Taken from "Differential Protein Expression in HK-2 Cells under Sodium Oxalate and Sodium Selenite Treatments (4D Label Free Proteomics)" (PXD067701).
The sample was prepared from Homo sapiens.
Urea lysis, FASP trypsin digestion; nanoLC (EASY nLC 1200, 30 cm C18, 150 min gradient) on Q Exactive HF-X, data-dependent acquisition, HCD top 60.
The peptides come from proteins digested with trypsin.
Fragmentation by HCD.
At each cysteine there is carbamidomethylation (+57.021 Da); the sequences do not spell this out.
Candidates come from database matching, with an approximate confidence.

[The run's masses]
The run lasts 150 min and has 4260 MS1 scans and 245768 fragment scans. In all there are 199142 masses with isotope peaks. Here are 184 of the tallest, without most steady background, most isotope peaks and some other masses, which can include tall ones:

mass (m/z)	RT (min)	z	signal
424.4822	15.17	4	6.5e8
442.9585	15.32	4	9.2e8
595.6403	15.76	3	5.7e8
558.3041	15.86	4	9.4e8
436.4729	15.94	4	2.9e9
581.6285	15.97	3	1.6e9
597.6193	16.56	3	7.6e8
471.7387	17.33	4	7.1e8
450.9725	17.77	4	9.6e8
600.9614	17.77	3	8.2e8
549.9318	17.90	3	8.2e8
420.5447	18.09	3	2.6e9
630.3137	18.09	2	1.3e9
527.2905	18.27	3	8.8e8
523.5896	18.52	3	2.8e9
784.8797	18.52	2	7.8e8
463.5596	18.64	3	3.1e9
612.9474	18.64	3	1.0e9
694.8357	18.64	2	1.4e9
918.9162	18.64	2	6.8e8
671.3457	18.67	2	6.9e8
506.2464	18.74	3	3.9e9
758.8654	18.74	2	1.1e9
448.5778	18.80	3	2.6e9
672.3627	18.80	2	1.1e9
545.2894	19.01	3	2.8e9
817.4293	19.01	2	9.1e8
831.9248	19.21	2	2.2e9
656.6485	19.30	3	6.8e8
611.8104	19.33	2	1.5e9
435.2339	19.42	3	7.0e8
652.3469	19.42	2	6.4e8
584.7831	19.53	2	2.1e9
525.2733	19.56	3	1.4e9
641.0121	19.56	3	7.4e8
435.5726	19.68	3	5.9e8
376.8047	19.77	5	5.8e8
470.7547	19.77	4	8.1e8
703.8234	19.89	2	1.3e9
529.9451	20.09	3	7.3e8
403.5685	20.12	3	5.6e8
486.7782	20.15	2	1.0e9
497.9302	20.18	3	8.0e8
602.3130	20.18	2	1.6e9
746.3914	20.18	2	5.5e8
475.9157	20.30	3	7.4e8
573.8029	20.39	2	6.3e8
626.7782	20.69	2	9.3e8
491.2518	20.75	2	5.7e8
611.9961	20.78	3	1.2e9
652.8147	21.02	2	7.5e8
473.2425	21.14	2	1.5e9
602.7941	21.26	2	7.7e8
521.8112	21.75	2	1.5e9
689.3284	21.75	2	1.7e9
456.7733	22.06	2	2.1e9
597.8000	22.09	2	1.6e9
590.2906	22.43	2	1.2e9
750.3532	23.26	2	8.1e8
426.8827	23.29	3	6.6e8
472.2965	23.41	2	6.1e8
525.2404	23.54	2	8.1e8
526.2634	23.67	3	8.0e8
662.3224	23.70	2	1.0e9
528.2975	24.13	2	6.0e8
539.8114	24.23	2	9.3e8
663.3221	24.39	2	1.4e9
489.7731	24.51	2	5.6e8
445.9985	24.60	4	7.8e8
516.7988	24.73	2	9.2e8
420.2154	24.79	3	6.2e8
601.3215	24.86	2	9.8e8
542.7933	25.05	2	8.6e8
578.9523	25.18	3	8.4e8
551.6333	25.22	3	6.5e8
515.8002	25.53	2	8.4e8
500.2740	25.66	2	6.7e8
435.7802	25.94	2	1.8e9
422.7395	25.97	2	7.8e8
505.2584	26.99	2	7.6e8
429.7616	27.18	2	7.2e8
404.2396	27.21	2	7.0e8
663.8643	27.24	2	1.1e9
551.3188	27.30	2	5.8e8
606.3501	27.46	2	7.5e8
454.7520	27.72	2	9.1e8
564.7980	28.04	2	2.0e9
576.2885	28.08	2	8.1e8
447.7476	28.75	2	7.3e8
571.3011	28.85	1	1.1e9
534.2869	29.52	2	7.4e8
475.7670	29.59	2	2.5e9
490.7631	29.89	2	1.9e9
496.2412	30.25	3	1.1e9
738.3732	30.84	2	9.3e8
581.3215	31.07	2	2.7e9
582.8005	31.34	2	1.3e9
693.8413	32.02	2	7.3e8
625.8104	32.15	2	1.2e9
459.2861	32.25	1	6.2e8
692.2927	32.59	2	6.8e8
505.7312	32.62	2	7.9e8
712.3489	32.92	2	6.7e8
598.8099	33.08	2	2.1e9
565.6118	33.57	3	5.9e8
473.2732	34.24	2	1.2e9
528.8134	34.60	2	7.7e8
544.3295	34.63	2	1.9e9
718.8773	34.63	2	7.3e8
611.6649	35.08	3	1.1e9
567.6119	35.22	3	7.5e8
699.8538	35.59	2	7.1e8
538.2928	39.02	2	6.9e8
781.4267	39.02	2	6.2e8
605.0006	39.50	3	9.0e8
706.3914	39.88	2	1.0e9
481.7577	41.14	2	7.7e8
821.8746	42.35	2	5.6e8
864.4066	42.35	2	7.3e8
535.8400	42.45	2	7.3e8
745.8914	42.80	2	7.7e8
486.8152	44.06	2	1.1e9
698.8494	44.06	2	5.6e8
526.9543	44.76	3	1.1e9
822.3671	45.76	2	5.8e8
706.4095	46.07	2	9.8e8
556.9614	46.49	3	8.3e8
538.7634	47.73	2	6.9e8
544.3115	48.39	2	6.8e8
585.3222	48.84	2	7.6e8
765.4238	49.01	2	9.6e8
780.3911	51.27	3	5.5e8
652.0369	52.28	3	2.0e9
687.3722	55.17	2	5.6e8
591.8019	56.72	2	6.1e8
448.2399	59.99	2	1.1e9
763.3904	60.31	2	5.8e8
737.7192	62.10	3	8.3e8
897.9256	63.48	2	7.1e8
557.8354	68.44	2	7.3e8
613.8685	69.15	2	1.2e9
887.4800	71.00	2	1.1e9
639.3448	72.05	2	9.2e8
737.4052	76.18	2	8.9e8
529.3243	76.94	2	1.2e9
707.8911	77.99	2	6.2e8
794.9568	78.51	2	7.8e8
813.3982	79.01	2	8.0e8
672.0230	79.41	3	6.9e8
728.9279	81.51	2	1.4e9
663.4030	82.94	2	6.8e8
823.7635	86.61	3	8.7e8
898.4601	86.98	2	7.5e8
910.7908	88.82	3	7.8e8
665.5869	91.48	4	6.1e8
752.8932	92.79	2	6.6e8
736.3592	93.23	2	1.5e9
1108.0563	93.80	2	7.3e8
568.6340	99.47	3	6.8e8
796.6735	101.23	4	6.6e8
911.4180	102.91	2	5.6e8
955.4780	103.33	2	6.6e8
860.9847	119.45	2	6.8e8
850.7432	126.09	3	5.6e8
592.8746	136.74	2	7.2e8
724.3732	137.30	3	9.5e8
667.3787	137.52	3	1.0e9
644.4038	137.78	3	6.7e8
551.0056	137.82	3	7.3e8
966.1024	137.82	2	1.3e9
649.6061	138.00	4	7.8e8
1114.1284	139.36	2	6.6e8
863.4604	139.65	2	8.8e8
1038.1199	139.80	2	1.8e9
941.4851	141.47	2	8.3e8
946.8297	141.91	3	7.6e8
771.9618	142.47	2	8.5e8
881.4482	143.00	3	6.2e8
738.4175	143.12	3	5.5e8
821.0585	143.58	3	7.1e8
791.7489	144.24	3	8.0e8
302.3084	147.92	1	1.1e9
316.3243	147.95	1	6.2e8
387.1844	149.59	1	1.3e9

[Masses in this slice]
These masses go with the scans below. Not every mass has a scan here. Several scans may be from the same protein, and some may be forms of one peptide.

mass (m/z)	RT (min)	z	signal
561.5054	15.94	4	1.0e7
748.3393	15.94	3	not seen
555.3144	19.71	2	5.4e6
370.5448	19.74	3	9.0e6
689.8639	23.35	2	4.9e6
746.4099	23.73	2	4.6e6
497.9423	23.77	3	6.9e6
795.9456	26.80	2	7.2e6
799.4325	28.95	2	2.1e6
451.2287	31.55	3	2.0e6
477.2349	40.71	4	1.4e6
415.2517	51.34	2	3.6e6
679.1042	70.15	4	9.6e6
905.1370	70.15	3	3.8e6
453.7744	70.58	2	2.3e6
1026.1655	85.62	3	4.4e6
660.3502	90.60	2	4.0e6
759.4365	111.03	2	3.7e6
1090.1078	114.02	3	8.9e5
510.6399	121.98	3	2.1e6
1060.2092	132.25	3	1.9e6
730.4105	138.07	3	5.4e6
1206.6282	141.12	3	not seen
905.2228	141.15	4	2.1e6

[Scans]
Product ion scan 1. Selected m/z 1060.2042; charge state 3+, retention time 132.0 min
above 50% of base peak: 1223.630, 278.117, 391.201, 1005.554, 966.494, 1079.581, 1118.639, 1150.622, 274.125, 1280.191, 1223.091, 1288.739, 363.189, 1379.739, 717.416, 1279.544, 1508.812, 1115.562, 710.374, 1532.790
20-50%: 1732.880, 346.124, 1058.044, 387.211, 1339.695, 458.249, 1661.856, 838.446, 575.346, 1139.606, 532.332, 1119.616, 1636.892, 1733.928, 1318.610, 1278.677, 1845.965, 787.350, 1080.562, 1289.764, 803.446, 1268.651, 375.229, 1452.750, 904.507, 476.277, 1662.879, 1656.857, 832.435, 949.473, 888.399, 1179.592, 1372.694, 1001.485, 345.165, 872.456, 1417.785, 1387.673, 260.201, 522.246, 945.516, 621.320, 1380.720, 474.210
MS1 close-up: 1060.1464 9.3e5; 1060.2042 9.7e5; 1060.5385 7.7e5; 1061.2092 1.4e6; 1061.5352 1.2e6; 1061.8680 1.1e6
What each peak is: 278.12 (b2), 391.20 (b3), 458.25 (int(NLMV)), 522.25 (b4), 532.33 (y4), 621.32 (b5), 717.42 (y6), 832.44 (y7), 872.46 (y16++), 945.52 (y8), 949.47 (b8), 1058.04 (y20++), 1115.56 (y21++), 1139.61 (y10), 1179.59 (y22++), 1223.09 (y23++), 1268.65 (y11), 1339.70 (y12), 1452.75 (y13), 1656.86 (y15)
Best candidate: YNLMVLSQDGSVQSGFLAEGHLDGQPFLR
Probability: 0.99

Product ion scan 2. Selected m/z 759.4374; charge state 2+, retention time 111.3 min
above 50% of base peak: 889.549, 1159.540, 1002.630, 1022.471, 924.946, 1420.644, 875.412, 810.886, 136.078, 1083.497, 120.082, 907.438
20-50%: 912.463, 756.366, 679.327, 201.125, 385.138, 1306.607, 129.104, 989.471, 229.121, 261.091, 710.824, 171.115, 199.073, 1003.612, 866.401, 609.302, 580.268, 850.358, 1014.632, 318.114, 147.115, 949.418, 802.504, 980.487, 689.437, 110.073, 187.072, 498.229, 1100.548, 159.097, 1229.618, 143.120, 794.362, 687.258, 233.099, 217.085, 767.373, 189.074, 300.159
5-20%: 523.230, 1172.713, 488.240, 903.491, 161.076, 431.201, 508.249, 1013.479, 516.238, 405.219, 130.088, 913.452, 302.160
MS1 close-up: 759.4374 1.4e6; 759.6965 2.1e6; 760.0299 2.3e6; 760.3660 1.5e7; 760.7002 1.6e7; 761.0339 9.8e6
What each peak is: 129.10 (y1-H2O), 130.09 (y1-NH3), 147.12 (y1), 199.07 (b2-H2O), 217.09 (b2), 385.14 (b4-H2O), 488.24 (a5), 498.23 (b5-H2O), 516.24 (b5), 689.44 (y6), 802.50 (y7), 889.55 (y8), 1002.63 (y9)
Best candidate: ESEGLLSLTTQLVK
Probability: 0.90

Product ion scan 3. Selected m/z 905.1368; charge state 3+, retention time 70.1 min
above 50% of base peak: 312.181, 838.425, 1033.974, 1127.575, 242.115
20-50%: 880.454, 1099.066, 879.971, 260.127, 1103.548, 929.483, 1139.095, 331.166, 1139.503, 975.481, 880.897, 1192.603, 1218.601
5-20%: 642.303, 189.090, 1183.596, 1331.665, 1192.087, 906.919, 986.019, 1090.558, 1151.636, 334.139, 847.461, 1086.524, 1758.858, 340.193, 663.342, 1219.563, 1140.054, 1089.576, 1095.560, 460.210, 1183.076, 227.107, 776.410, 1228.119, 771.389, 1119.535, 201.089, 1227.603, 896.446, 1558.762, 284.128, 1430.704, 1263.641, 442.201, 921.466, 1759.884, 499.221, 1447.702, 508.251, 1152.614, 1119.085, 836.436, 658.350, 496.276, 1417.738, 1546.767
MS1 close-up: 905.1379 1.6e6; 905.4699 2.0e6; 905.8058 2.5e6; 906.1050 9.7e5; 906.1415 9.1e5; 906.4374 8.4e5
What each peak is: 189.09 (b2), 201.09 (int(AE)), 242.12 (b3-H2O), 260.13 (b3), 284.13 (int(EGP)), 312.18 (y2), 331.17 (b4), 442.20 (b5-H2O), 460.21 (b5), 499.22 (b6-H2O), 642.30 (y6), 771.39 (y14-NH3++), 836.44 (y15++), 838.43 (y8), 929.48 (y17++), 975.48 (y9), 986.02 (y18++), 1086.52 (y10-NH3), 1090.56 (y20-NH3++), 1099.07 (y20++), 1103.55 (y10), 1119.09 (y21-NH3++), 1127.58 (y21++), 1183.08 (y22-H2O++), 1183.60 (y22-NH3++), 1192.09 (y22++), 1192.60 (b24-H2O++), 1218.60 (y23-H2O++), 1227.60 (y23++), 1331.67 (y12), 1430.70 (y13), 1558.76 (y14), 1758.86 (y16)
Best candidate: TSAAEGPELVSLQVLDQHPVGTGDHR
Probability: 0.99

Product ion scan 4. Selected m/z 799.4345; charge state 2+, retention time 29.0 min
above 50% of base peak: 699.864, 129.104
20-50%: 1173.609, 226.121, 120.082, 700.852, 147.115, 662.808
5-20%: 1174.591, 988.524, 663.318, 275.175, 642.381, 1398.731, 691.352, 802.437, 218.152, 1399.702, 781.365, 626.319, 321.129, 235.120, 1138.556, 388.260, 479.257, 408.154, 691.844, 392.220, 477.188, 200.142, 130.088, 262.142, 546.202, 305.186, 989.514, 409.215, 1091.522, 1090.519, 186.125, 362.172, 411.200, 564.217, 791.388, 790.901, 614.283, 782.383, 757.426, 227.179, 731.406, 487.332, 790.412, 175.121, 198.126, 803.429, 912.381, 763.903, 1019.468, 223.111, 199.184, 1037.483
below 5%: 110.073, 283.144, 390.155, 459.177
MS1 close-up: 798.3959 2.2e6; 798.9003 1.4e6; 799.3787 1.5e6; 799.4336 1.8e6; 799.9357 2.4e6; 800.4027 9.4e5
What each peak is: 129.10 (y1-H2O), 130.09 (y1-NH3), 147.12 (y1), 200.14 (b2), 218.15 (y2), 275.18 (y3), 283.14 (int(PQG)), 388.26 (y4), 487.33 (y5), 691.35 (y13-NH3++), 699.86 (y13++), 731.41 (y7), 763.90 (y14++), 802.44 (y8), 988.52 (y9), 1173.61 (y11), 1398.73 (y13)
Best candidate: AKPQGQWAEN(+0.98)VLGAK
Probability: 0.98

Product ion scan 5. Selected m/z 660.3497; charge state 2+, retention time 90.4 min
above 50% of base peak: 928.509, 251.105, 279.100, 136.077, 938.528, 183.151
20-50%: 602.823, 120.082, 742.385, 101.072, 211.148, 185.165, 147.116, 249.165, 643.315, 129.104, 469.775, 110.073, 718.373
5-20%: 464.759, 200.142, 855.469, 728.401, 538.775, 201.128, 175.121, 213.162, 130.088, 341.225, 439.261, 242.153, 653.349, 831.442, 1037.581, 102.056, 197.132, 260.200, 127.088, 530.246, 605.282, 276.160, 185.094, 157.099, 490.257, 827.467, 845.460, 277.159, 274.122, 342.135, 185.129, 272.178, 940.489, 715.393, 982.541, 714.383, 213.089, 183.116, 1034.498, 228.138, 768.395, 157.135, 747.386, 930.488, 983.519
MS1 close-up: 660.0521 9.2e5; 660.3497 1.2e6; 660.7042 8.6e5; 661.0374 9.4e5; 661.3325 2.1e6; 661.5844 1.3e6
What each peak is: 102.06 (Imm-E), 129.10 (y1-H2O), 130.09 (y1-NH3), 136.08 (Imm-Y), 147.12 (y1), 251.11 (a2), 276.16 (y2), 279.10 (b2), 439.26 (int(PLLD)), 464.76 (y8++), 490.26 (y4), 602.82 (y10++), 605.28 (y5), 715.39 (b6), 718.37 (y6), 831.44 (y7), 928.51 (y8)
Best candidate: DYIPLLDVDEK
Probability: 0.99

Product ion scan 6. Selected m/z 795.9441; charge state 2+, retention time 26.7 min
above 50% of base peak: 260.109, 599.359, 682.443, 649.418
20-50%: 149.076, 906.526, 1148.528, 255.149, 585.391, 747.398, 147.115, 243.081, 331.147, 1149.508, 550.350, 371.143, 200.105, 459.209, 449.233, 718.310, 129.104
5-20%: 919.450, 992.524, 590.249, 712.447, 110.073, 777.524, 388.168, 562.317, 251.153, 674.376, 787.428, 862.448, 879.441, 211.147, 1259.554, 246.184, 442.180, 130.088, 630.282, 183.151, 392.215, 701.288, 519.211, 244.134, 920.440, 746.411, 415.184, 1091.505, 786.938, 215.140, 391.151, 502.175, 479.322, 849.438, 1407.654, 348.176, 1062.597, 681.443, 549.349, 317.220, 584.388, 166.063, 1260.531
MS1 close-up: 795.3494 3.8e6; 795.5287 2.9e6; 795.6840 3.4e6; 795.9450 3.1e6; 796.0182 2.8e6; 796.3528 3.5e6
What each peak is: 110.07 (Imm-H), 129.10 (a2), 130.09 (y1-NH3), 147.12 (y1), 244.13 (b3), 246.18 (y2), 317.22 (y3), 599.36 (y7), 674.38 (y14++), 712.45 (y8), 746.41 (y16++), 786.94 (p-H2O++), 787.43 (p-NH3++), 879.44 (b9), 906.53 (y10), 992.52 (b10)
Best candidate: VGSLDNVGHLPAGGAVK
Probability: 0.99
Probably co-isolated: MQAQMQMQMQGGDGDGGALGHHV/3 at m/z 795.35, with 255.15 (y2), 260.11 (b2), 331.15 (b3), 449.23 (y4), 459.21 (b4), 562.32 (y5), 590.25 (b5), 718.31 (b6), 747.40 (y8), 919.45 (y10), 1091.51 (y12), 1148.53 (y13)

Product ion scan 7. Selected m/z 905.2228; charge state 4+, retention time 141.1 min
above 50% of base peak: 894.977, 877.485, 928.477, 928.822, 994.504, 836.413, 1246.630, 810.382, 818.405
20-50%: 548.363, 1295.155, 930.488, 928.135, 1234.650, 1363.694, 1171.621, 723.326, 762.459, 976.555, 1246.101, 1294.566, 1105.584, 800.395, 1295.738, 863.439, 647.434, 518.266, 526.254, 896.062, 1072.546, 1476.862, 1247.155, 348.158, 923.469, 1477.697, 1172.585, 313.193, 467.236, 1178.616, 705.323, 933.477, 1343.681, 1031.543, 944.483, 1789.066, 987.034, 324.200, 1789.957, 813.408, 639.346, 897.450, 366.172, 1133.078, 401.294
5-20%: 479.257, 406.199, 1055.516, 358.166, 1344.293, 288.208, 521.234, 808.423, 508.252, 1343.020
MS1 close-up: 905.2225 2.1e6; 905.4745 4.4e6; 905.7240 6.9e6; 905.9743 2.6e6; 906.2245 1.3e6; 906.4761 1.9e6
What each peak is: 288.21 (y2), 313.19 (int(PSK)), 348.16 (b3-H2O), 358.17 (int(LED)), 366.17 (b3), 401.29 (y3), 406.20 (int(YLE)), 479.26 (b4), 518.27 (int(PPPPE)), 548.36 (y4), 647.43 (y5), 705.32 (b6-H2O), 723.33 (b6), 762.46 (y6), 818.41 (b7-H2O), 836.41 (b7), 863.44 (y22+++), 877.49 (y7), 894.98 (y15++), 928.14 (y24+++), 928.48 (y24+++ isotope), 930.49 (y16++), 933.48 (b8), 976.56 (y8), 987.03 (y17++), 1105.58 (y9), 1133.08 (y19++), 1234.65 (y10), 1363.69 (y11), 1477.70 (b26-NH3++)
Best candidate: TTYLEDLPPPPEYELAPSKLEEEVDDVFLIR
Probability: 0.99

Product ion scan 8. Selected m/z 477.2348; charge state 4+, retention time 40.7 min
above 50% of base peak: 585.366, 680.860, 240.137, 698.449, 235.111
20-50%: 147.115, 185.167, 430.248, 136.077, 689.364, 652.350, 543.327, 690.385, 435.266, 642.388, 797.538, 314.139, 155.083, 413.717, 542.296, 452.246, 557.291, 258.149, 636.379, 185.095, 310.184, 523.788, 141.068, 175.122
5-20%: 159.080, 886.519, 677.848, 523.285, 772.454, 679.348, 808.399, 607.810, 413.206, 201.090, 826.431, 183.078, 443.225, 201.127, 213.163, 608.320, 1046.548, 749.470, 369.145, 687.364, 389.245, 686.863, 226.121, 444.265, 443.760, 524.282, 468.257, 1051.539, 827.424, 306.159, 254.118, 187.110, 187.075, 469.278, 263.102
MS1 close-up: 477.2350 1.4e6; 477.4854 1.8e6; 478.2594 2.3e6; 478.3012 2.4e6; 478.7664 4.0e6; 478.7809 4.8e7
What each peak is: 175.12 (y1), 183.08 (b2-H2O), 201.09 (b2), 254.12 (b3-H2O), 306.16 (y2), 369.15 (b4-H2O), 413.72 (y6++), 443.23 (y3), 524.28 (y4-H2O), 542.30 (y4), 557.29 (y9++), 607.81 (y10++), 677.85 (y12-H2O++), 689.36 (y5), 826.43 (y6)
Best candidate: EAADFGTTSSLHFVHMR
Probability: 0.99

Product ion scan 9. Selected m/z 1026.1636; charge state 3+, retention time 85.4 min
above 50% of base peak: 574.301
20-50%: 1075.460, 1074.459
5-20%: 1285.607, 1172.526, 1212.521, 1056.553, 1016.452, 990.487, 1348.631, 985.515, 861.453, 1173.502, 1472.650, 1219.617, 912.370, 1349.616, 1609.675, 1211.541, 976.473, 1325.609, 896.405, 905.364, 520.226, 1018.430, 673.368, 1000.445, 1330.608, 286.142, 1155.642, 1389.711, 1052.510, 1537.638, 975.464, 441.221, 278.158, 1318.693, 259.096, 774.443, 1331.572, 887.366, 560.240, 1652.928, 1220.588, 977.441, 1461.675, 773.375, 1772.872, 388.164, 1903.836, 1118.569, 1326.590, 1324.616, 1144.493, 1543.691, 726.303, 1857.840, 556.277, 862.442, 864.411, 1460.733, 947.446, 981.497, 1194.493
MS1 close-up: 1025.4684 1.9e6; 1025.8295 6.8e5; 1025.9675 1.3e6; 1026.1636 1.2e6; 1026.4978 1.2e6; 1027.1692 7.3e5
What each peak is: 556.28 (y5-H2O), 574.30 (y5), 673.37 (y6), 726.30 (b5), 861.45 (y8), 864.41 (b14++), 912.37 (b7), 990.49 (y9), 1118.57 (y10), 1172.53 (b9), 1219.62 (y11), 1285.61 (b10), 1330.61 (y12-H2O), 1348.63 (y12), 1772.87 (y16-H2O)
Best candidate: HFYYDGELFLSQNLETQESTVPQSSR as its M+1 isotope
Probability: 0.90

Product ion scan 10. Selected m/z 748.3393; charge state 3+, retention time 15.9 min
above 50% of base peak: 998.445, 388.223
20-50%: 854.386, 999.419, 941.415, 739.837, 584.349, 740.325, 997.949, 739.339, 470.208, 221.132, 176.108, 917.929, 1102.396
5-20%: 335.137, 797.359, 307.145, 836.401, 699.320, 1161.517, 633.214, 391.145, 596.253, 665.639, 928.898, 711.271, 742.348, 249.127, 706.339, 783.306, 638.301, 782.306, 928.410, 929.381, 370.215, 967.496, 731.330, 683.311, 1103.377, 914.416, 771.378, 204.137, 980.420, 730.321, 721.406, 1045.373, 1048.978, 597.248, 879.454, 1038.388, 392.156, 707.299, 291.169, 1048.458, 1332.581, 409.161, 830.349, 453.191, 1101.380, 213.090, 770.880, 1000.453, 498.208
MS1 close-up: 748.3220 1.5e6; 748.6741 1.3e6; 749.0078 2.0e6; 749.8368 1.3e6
What each peak is: 204.14 (y2), 221.13 (a2), 249.13 (b2), 291.17 (y3), 370.22 (y4-H2O), 388.22 (y4), 391.15 (b3-H2O), 409.16 (b3), 584.35 (y6), 699.32 (y19+++), 706.34 (y14++), 711.27 (b12++), 721.41 (y7), 742.35 (p-H2O+++), 770.88 (y15++), 771.38 (y15++ isotope), 830.35 (b14++), 836.40 (y16++), 917.93 (y17++), 928.41 (b16++), 997.95 (y18++), 1038.39 (b8-H2O), 1048.46 (y19++)
Best candidate: FTCYMEHSGNHGTHPVPSGK
Probability: 0.99

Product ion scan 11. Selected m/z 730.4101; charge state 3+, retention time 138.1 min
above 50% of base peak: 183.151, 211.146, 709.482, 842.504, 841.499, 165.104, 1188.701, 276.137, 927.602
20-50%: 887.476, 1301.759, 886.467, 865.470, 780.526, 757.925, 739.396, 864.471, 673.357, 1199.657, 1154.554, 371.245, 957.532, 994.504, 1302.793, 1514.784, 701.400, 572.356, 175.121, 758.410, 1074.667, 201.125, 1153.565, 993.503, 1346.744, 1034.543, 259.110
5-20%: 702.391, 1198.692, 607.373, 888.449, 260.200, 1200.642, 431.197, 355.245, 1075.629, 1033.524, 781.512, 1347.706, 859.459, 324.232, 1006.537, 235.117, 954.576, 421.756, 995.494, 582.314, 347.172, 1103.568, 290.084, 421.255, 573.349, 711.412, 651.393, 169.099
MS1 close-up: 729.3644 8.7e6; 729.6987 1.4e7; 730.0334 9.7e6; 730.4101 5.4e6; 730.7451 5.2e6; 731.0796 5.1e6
What each peak is: 175.12 (y1), 259.11 (b2-NH3), 276.14 (b2), 347.17 (b3), 355.25 (y6++), 371.25 (y3), 651.39 (y11++), 709.48 (y6), 780.53 (y7), 927.60 (y8), 957.53 (y17++), 1074.67 (y9), 1188.70 (y10), 1301.76 (y11)
Best candidate: FQANAQDIINFFAPLKPVR
Probability: 0.90

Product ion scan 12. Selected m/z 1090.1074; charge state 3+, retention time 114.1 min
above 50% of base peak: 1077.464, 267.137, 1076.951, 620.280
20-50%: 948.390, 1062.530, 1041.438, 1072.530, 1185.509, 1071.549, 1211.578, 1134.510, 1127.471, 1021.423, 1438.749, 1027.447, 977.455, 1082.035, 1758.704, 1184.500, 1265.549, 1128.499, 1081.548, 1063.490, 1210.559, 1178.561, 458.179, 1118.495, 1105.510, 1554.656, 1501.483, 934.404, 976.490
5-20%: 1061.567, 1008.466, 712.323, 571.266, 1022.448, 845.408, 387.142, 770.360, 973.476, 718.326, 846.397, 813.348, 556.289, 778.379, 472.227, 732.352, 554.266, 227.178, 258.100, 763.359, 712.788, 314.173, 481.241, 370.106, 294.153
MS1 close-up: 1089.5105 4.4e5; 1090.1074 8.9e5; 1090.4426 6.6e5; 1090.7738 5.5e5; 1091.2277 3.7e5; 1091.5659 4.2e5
What each peak is: 267.14 (y2), 472.23 (b4), 732.35 (b6), 948.39 (b15++), 1021.42 (b8), 1041.44 (b16++), 1076.95 (b17++), 1127.47 (b18++), 1134.51 (b9), 1184.50 (b19++), 1758.70 (b14)
Best candidate: GEERPYCEICEMFGHWATNCNDDETF as its M+1 isotope
Probability: 0.90

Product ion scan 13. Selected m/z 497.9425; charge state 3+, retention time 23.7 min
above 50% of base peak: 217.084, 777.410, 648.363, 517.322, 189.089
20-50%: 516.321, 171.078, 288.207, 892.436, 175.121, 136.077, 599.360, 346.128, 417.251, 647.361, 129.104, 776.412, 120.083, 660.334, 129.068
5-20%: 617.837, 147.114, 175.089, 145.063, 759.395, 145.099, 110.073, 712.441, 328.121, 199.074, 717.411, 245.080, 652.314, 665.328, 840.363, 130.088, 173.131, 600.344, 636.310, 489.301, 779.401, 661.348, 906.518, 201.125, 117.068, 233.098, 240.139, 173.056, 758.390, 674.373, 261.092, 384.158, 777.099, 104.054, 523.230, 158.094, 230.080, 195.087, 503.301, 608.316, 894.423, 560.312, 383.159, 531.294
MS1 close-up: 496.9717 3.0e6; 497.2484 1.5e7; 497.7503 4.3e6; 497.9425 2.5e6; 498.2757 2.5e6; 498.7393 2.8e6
Relative to scan 6, the neutral mass is about 99.07 Da lighter. The peaks in common include that scan's y1, y7, y8, y10 and y14++. Moved by the same mass: that scan's b3 to 145.06 (b2 here).
What each peak is: 110.07 (Imm-H), 117.07 (a2), 129.10 (y1-H2O), 130.09 (y1-NH3), 145.06 (b2), 147.11 (y1), 240.14 (b3-H2O), 503.30 (y11++), 560.31 (y12++), 599.36 (y7), 617.84 (y13++), 674.37 (y14++), 712.44 (y8), 906.52 (y10)
Best candidate: GSLDNVGHLPAGGAVK
Probability: 0.90

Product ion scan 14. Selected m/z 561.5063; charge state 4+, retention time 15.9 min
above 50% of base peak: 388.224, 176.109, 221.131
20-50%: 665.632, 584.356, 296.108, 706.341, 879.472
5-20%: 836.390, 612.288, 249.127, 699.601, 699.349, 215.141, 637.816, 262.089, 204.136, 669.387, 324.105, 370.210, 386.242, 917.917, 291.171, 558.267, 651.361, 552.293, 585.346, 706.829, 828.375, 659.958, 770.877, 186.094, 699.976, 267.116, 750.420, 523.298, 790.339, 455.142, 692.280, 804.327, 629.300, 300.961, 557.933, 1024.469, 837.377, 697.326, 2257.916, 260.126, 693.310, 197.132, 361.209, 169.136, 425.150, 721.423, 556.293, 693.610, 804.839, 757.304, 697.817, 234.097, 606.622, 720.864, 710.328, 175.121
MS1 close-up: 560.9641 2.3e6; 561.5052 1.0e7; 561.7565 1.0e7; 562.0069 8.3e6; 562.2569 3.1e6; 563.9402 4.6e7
The same neutral mass as scan 10, in a different charge state and at about the same time. Recurring here: scan 10's y2, y3, y4, y6, y14++, y15++, y16++ and y17++.
What each peak is: 169.14 (int(PV-CO)), 197.13 (int(PV)), 204.14 (y2), 221.13 (a2), 249.13 (b2), 262.09 (int(TC)), 291.17 (y3), 296.11 (int(CY-CO)), 324.11 (int(CY)), 361.21 (y7++), 370.21 (y4-H2O), 388.22 (y4), 425.15 (int(TCY)), 557.93 (y16+++), 558.27 (y16+++ isotope), 584.36 (y6), 612.29 (y17+++), 629.30 (y13-NH3++), 637.82 (y13++), 665.63 (y18+++), 697.33 (y14-H2O++), 706.34 (y14++), 770.88 (y15++), 836.39 (y16++), 879.47 (y9), 917.92 (y17++)
Best candidate: FTCYMEHSGNHGTHPVPSGK
Probability: 0.99

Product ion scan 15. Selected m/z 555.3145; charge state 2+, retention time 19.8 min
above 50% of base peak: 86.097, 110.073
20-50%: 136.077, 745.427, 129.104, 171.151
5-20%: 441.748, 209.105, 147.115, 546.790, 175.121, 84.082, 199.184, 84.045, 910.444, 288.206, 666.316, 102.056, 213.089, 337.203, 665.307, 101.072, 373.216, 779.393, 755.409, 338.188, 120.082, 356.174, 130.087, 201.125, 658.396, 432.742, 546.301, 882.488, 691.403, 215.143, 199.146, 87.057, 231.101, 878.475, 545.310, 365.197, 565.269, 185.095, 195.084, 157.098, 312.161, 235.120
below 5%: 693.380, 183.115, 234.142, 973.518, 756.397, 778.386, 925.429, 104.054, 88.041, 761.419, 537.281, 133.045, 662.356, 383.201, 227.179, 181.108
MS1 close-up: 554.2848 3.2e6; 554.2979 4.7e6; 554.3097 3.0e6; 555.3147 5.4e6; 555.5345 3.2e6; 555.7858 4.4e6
What each peak is: 84.05 (Imm-E-H2O), 86.10 (Imm-L/I), 87.06 (a2), 101.07 (Imm-Q), 102.06 (Imm-E), 110.07 (Imm-H), 175.12 (y1), 183.12 (int(SL-H2O)), 201.13 (int(SL)), 288.21 (y2), 337.20 (a4), 338.19 (b7-H2O++), 365.20 (b4), 373.22 (y6++), 432.74 (y7-H2O++), 441.75 (y7++), 545.31 (y4), 658.40 (y5), 693.38 (b7), 745.43 (y6), 882.49 (y7)
Best candidate: GGLHSLQEIR
Probability: 0.99

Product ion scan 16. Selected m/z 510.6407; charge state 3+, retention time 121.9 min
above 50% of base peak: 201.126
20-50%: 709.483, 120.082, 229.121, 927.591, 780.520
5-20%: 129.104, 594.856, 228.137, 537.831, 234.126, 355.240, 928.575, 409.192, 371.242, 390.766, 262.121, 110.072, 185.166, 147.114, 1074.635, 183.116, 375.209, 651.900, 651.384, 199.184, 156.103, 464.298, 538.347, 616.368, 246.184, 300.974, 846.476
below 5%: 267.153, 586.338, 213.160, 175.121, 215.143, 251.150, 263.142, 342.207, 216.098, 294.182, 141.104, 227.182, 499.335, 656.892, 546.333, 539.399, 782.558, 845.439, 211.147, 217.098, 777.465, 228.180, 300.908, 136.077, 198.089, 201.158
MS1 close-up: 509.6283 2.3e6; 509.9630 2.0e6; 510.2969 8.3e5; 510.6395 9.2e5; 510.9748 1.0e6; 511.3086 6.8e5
Compared with scan 11, this peptide measures about 659.31 Da lighter. Recurring here: that scan's y1, y3, y6, y6++, y7 and y8.
What each peak is: 120.08 (Imm-F), 175.12 (y1), 201.13 (a2), 211.15 (int(PL)), 228.14 (int(IN)), 229.12 (b2), 234.13 (int(NF-CO)), 262.12 (int(NF)), 342.21 (b3), 355.24 (y6++), 371.24 (y3), 375.21 (int(INF)), 390.77 (y7++), 409.19 (int(NFF)), 464.30 (y8++), 499.34 (y4), 537.83 (y9++), 586.34 (y10-NH3++), 594.86 (y10++), 709.48 (y6), 780.52 (y7), 927.59 (y8)
Best candidate: DIINFFAPLKPVR
Probability: 0.99

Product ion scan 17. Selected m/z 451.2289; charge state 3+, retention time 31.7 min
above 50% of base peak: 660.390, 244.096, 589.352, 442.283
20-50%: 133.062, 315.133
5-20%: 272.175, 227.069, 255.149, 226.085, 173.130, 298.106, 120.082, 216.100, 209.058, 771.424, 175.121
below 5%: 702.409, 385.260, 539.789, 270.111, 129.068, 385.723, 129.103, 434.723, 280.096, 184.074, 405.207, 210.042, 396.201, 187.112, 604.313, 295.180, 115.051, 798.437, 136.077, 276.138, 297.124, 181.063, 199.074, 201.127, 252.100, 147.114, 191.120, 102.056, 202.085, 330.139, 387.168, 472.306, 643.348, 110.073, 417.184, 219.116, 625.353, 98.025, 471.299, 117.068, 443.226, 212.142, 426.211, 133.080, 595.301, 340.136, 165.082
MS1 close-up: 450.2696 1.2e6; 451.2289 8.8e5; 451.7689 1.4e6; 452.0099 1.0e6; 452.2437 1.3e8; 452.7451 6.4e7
What each peak is: 102.06 (Imm-E), 117.07 (a2), 120.08 (Imm-F), 136.08 (Imm-Y), 175.12 (y1), 255.15 (y2-NH3), 272.18 (y2), 539.79 (y8++), 595.30 (y9-H2O++), 604.31 (y9++)
Best candidate: GSEWRPFGYPR
Probability: 0.40
Competing matches: none of these (confidence 0.60)

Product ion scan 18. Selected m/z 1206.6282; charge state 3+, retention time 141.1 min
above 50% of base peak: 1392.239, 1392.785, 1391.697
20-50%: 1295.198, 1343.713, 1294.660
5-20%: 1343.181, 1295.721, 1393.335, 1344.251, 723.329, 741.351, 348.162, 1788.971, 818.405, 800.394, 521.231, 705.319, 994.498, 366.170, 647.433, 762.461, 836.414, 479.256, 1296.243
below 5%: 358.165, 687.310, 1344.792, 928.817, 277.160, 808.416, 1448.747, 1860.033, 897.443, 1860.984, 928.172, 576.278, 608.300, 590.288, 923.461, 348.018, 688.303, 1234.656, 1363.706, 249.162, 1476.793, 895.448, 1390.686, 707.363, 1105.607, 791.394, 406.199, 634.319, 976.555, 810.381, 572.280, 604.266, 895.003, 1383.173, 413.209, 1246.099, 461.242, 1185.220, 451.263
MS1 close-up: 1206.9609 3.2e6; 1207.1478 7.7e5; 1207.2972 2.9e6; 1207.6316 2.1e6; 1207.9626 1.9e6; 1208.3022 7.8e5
Same neutral mass as scan 7, in a different charge state and at about the same time. Recurring here: that scan's b6, b7, y5, y6, y8, y9, y10 and y11.
What each peak is: 348.16 (b3-H2O), 358.17 (int(LED)), 366.17 (b3), 406.20 (int(YLE)), 451.26 (a4), 461.24 (b4-H2O), 479.26 (b4), 521.23 (int(YLED)), 590.29 (b5-H2O), 608.30 (b5), 647.43 (y5), 705.32 (b6-H2O), 723.33 (b6), 762.46 (y6), 808.42 (a7), 818.41 (b7-H2O), 836.41 (b7), 976.56 (y8), 1105.61 (y9), 1234.66 (y10), 1294.66 (y22++), 1363.71 (y11), 1476.79 (y12), 1788.97 (y15)
Best candidate: TTYLEDLPPPPEYELAPSKLEEEVDDVFLIR
Probability: 0.90

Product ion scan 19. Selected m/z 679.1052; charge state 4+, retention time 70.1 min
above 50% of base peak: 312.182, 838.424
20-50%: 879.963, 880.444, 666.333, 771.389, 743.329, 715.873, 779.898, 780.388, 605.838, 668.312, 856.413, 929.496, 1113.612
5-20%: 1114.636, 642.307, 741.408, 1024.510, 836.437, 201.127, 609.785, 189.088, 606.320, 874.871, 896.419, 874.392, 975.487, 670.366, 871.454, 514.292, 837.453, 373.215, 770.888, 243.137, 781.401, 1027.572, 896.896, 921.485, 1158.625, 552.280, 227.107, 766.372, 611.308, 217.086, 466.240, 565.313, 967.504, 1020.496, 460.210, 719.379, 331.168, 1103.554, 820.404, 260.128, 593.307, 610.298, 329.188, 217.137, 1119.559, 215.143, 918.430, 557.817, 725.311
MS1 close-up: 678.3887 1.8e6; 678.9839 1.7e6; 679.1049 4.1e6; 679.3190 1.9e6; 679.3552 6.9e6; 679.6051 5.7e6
The same neutral mass as scan 3, at another charge and at about the same time. Recurring here: that scan's b5, y2, y6, y8, y9, y10, y15++ and y17++.
What each peak is: 189.09 (b2), 201.13 (int(SL)), 215.14 (int(EL-CO)), 227.11 (int(PE)), 243.14 (int(EL)), 260.13 (b3), 312.18 (y2), 329.19 (int(SLQ)), 331.17 (b4), 460.21 (b5), 552.28 (y10++), 609.79 (y11++), 642.31 (y6), 666.33 (y12++), 715.87 (y13++), 725.31 (b8-H2O), 743.33 (b8), 770.89 (y14-H2O++), 771.39 (y14-NH3++), 779.90 (y14++), 820.40 (y8-H2O), 836.44 (y15++), 838.42 (y8), 856.41 (b9), 871.45 (y25+++), 879.96 (y16++), 929.50 (y17++), 975.49 (y9), 1024.51 (b11-H2O), 1103.55 (y10)
Best candidate: TSAAEGPELVSLQVLDQHPVGTGDHR
Probability: 0.99

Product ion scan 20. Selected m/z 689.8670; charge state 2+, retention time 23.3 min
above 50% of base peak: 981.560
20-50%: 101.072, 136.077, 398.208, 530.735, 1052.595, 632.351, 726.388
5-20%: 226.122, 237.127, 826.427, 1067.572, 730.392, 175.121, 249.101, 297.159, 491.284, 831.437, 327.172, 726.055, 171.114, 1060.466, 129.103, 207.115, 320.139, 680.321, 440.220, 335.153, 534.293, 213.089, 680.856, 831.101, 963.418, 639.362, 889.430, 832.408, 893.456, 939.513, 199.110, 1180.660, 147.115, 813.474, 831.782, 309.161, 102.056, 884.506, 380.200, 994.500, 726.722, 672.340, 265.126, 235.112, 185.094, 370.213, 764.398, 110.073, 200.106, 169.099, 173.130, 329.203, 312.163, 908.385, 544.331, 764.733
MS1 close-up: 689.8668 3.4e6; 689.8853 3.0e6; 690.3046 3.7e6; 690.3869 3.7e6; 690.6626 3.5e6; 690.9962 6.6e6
What each peak is: 102.06 (Imm-E), 110.07 (Imm-H), 175.12 (y1), 185.09 (a2), 213.09 (b2), 440.22 (b5), 534.29 (y10++), 632.35 (y12++), 672.34 (y6-NH3), 680.86 (p-H2O++), 826.43 (y7), 939.51 (y8), 1067.57 (y10)
Best candidate: DPVGAIHNAESLR
Probability: 0.99

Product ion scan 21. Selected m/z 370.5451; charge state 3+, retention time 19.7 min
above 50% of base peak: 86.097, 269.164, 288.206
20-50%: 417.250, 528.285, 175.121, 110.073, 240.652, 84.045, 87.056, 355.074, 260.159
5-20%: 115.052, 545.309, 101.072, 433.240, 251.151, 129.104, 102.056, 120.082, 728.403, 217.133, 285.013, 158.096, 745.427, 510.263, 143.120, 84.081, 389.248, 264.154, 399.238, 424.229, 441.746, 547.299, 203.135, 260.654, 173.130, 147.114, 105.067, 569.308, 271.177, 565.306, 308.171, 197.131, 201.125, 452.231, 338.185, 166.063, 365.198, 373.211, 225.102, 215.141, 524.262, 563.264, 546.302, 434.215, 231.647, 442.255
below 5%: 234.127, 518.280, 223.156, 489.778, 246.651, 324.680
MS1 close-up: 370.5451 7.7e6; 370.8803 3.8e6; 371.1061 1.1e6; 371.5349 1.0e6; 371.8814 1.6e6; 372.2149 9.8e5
Same neutral mass as scan 15, at another charge and at about the same time. Recurring here: that scan's b4, y1, y2, y4, y6, y6++ and y7++.
What each peak is: 84.05 (Imm-E-H2O), 86.10 (Imm-L/I), 87.06 (a2), 101.07 (Imm-Q), 102.06 (Imm-E), 110.07 (Imm-H), 115.05 (b2), 158.10 (y1-NH3), 173.13 (int(SL-CO)), 175.12 (y1), 201.13 (int(SL)), 223.16 (int(LH-CO)), 225.10 (int(HS)), 251.15 (int(LH)), 264.15 (y4-H2O++), 271.18 (y2-NH3), 288.21 (y2), 338.19 (b7-H2O++), 365.20 (b4), 373.21 (y6++), 399.24 (y3-H2O), 417.25 (y3), 433.24 (y7-NH3++), 434.22 (b5-H2O), 441.75 (y7++), 452.23 (b5), 489.78 (y8-NH3++), 518.28 (y9-NH3++), 528.29 (y4-NH3), 545.31 (y4), 547.30 (b6-H2O), 565.31 (b6), 728.40 (y6-NH3), 745.43 (y6)
Best candidate: GGLHSLQEIR
Probability: 0.99

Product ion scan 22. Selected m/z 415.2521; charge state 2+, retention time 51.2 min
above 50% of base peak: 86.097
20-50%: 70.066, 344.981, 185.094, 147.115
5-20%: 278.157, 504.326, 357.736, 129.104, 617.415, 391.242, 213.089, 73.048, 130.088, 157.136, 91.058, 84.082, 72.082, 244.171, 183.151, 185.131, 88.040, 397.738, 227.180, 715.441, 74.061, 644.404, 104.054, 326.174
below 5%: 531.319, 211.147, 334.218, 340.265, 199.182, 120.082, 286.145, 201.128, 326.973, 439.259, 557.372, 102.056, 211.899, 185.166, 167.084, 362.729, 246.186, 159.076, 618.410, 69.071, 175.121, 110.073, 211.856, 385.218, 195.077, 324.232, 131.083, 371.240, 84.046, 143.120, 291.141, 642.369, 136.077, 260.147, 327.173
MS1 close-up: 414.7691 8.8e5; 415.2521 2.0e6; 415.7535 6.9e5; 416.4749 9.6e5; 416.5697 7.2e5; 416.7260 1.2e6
What each peak is: 70.07 (Imm-P), 84.08 (Imm-K-NH3), 86.10 (Imm-L/I), 88.04 (a1), 104.05 (Imm-M), 129.10 (y1-H2O), 130.09 (y1-NH3), 147.12 (y1), 183.15 (int(PI-CO)), 185.09 (a2), 195.08 (b2-H2O), 199.18 (int(IL-CO)), 211.15 (int(PI)), 213.09 (b2), 227.18 (int(IL)), 260.15 (y2-H2O), 278.16 (y2), 324.23 (int(PIL)), 326.17 (b3), 340.27 (int(ILL)), 357.74 (y6++), 391.24 (y3), 439.26 (b4), 504.33 (y4), 617.42 (y5)
Best candidate: DPILLMK
Probability: 0.99

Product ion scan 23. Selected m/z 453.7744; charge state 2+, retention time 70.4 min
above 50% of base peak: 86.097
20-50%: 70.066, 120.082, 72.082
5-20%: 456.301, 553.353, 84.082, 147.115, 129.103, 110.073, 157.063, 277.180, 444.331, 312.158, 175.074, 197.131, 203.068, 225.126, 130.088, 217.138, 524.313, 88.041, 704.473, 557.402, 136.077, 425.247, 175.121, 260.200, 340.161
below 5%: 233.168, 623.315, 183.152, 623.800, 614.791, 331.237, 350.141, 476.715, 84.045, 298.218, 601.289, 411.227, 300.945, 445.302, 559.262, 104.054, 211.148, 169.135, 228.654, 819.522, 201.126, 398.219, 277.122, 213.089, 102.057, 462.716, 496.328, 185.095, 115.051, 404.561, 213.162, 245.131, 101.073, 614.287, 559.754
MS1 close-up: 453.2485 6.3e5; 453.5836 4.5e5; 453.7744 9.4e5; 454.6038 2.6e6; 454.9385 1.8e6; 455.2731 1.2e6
What each peak is: 84.08 (Imm-K-NH3), 86.10 (Imm-L/I), 88.04 (Imm-D), 120.08 (Imm-F), 129.10 (y1-H2O), 130.09 (y1-NH3), 147.12 (y1), 175.07 (a2), 203.07 (b2), 260.20 (y2), 298.22 (int(ILA)), 331.24 (y3), 350.14 (b3), 444.33 (y4), 557.40 (y5), 704.47 (y6), 819.52 (y7)
Best candidate: SDFILALK
Probability: 0.55
Competing matches: none of these (confidence 0.45)

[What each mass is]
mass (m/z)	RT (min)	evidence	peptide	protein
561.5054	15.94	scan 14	FTCYMEHSGNHGTHPVPSGK	MICB
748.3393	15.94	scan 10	FTCYMEHSGNHGTHPVPSGK	MICB
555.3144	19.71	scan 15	GGLHSLQEIR	MICB
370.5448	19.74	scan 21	GGLHSLQEIR	MICB
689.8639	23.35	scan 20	DPVGAIHNAESLR	BCS1L
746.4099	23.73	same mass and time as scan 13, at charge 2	GSLDNVGHLPAGGAVK	MAP4
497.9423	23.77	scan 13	GSLDNVGHLPAGGAVK	MAP4
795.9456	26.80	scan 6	VGSLDNVGHLPAGGAVK	MAP4
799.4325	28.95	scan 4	AKPQGQWAEN(+0.98)VLGAK	MICB
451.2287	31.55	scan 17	GSEWRPFGYPR (only a guess)	BCS1L, if the peptide is right
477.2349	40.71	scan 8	EAADFGTTSSLHFVHMR	GRSF1
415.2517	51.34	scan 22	DPILLMK	TNFSF10
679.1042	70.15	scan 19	TSAAEGPELVSLQVLDQHPVGTGDHR	MICB
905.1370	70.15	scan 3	TSAAEGPELVSLQVLDQHPVGTGDHR	MICB
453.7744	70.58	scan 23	SDFILALK (uncertain)	BCS1L, if the peptide is right
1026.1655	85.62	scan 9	HFYYDGELFLSQNLETQESTVPQSSR as its M+1 isotope	MICB
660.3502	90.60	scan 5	DYIPLLDVDEK	MAP4
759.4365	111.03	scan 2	ESEGLLSLTTQLVK	MRPS27
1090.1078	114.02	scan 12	GEERPYCEICEMFGHWATNCNDDETF as its M+1 isotope	CLIP1
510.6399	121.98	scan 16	DIINFFAPLKPVR	GRSF1
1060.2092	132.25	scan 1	YNLMVLSQDGSVQSGFLAEGHLDGQPFLR	MICB
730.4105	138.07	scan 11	FQANAQDIINFFAPLKPVR	GRSF1
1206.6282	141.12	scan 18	TTYLEDLPPPPEYELAPSKLEEEVDDVFLIR	GRSF1
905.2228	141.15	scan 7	TTYLEDLPPPPEYELAPSKLEEEVDDVFLIR	GRSF1

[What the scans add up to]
- Scans 1, 3, 4, 9, 10, 14, 15, 19 and 21: 6 peptides of MHC class I polypeptide-related sequence B (MICB, Q29980). These scans cover residues 30-58, 66-80, 108-117, 132-157, 280-299 and 335-360 of its 383 residues.
- Scans 5, 6 and 13: 3 peptides of Microtubule-associated protein 4 (MAP4, P27816). These scans cover residues 46-56 and 1071-1087 of its 1152 residues.
- Scans 7, 8, 11, 16 and 18: 4 peptides of G-rich sequence factor 1 (GRSF1, Q12849). These scans cover residues 123-153, 390-406 and 410-428 of its 480 residues.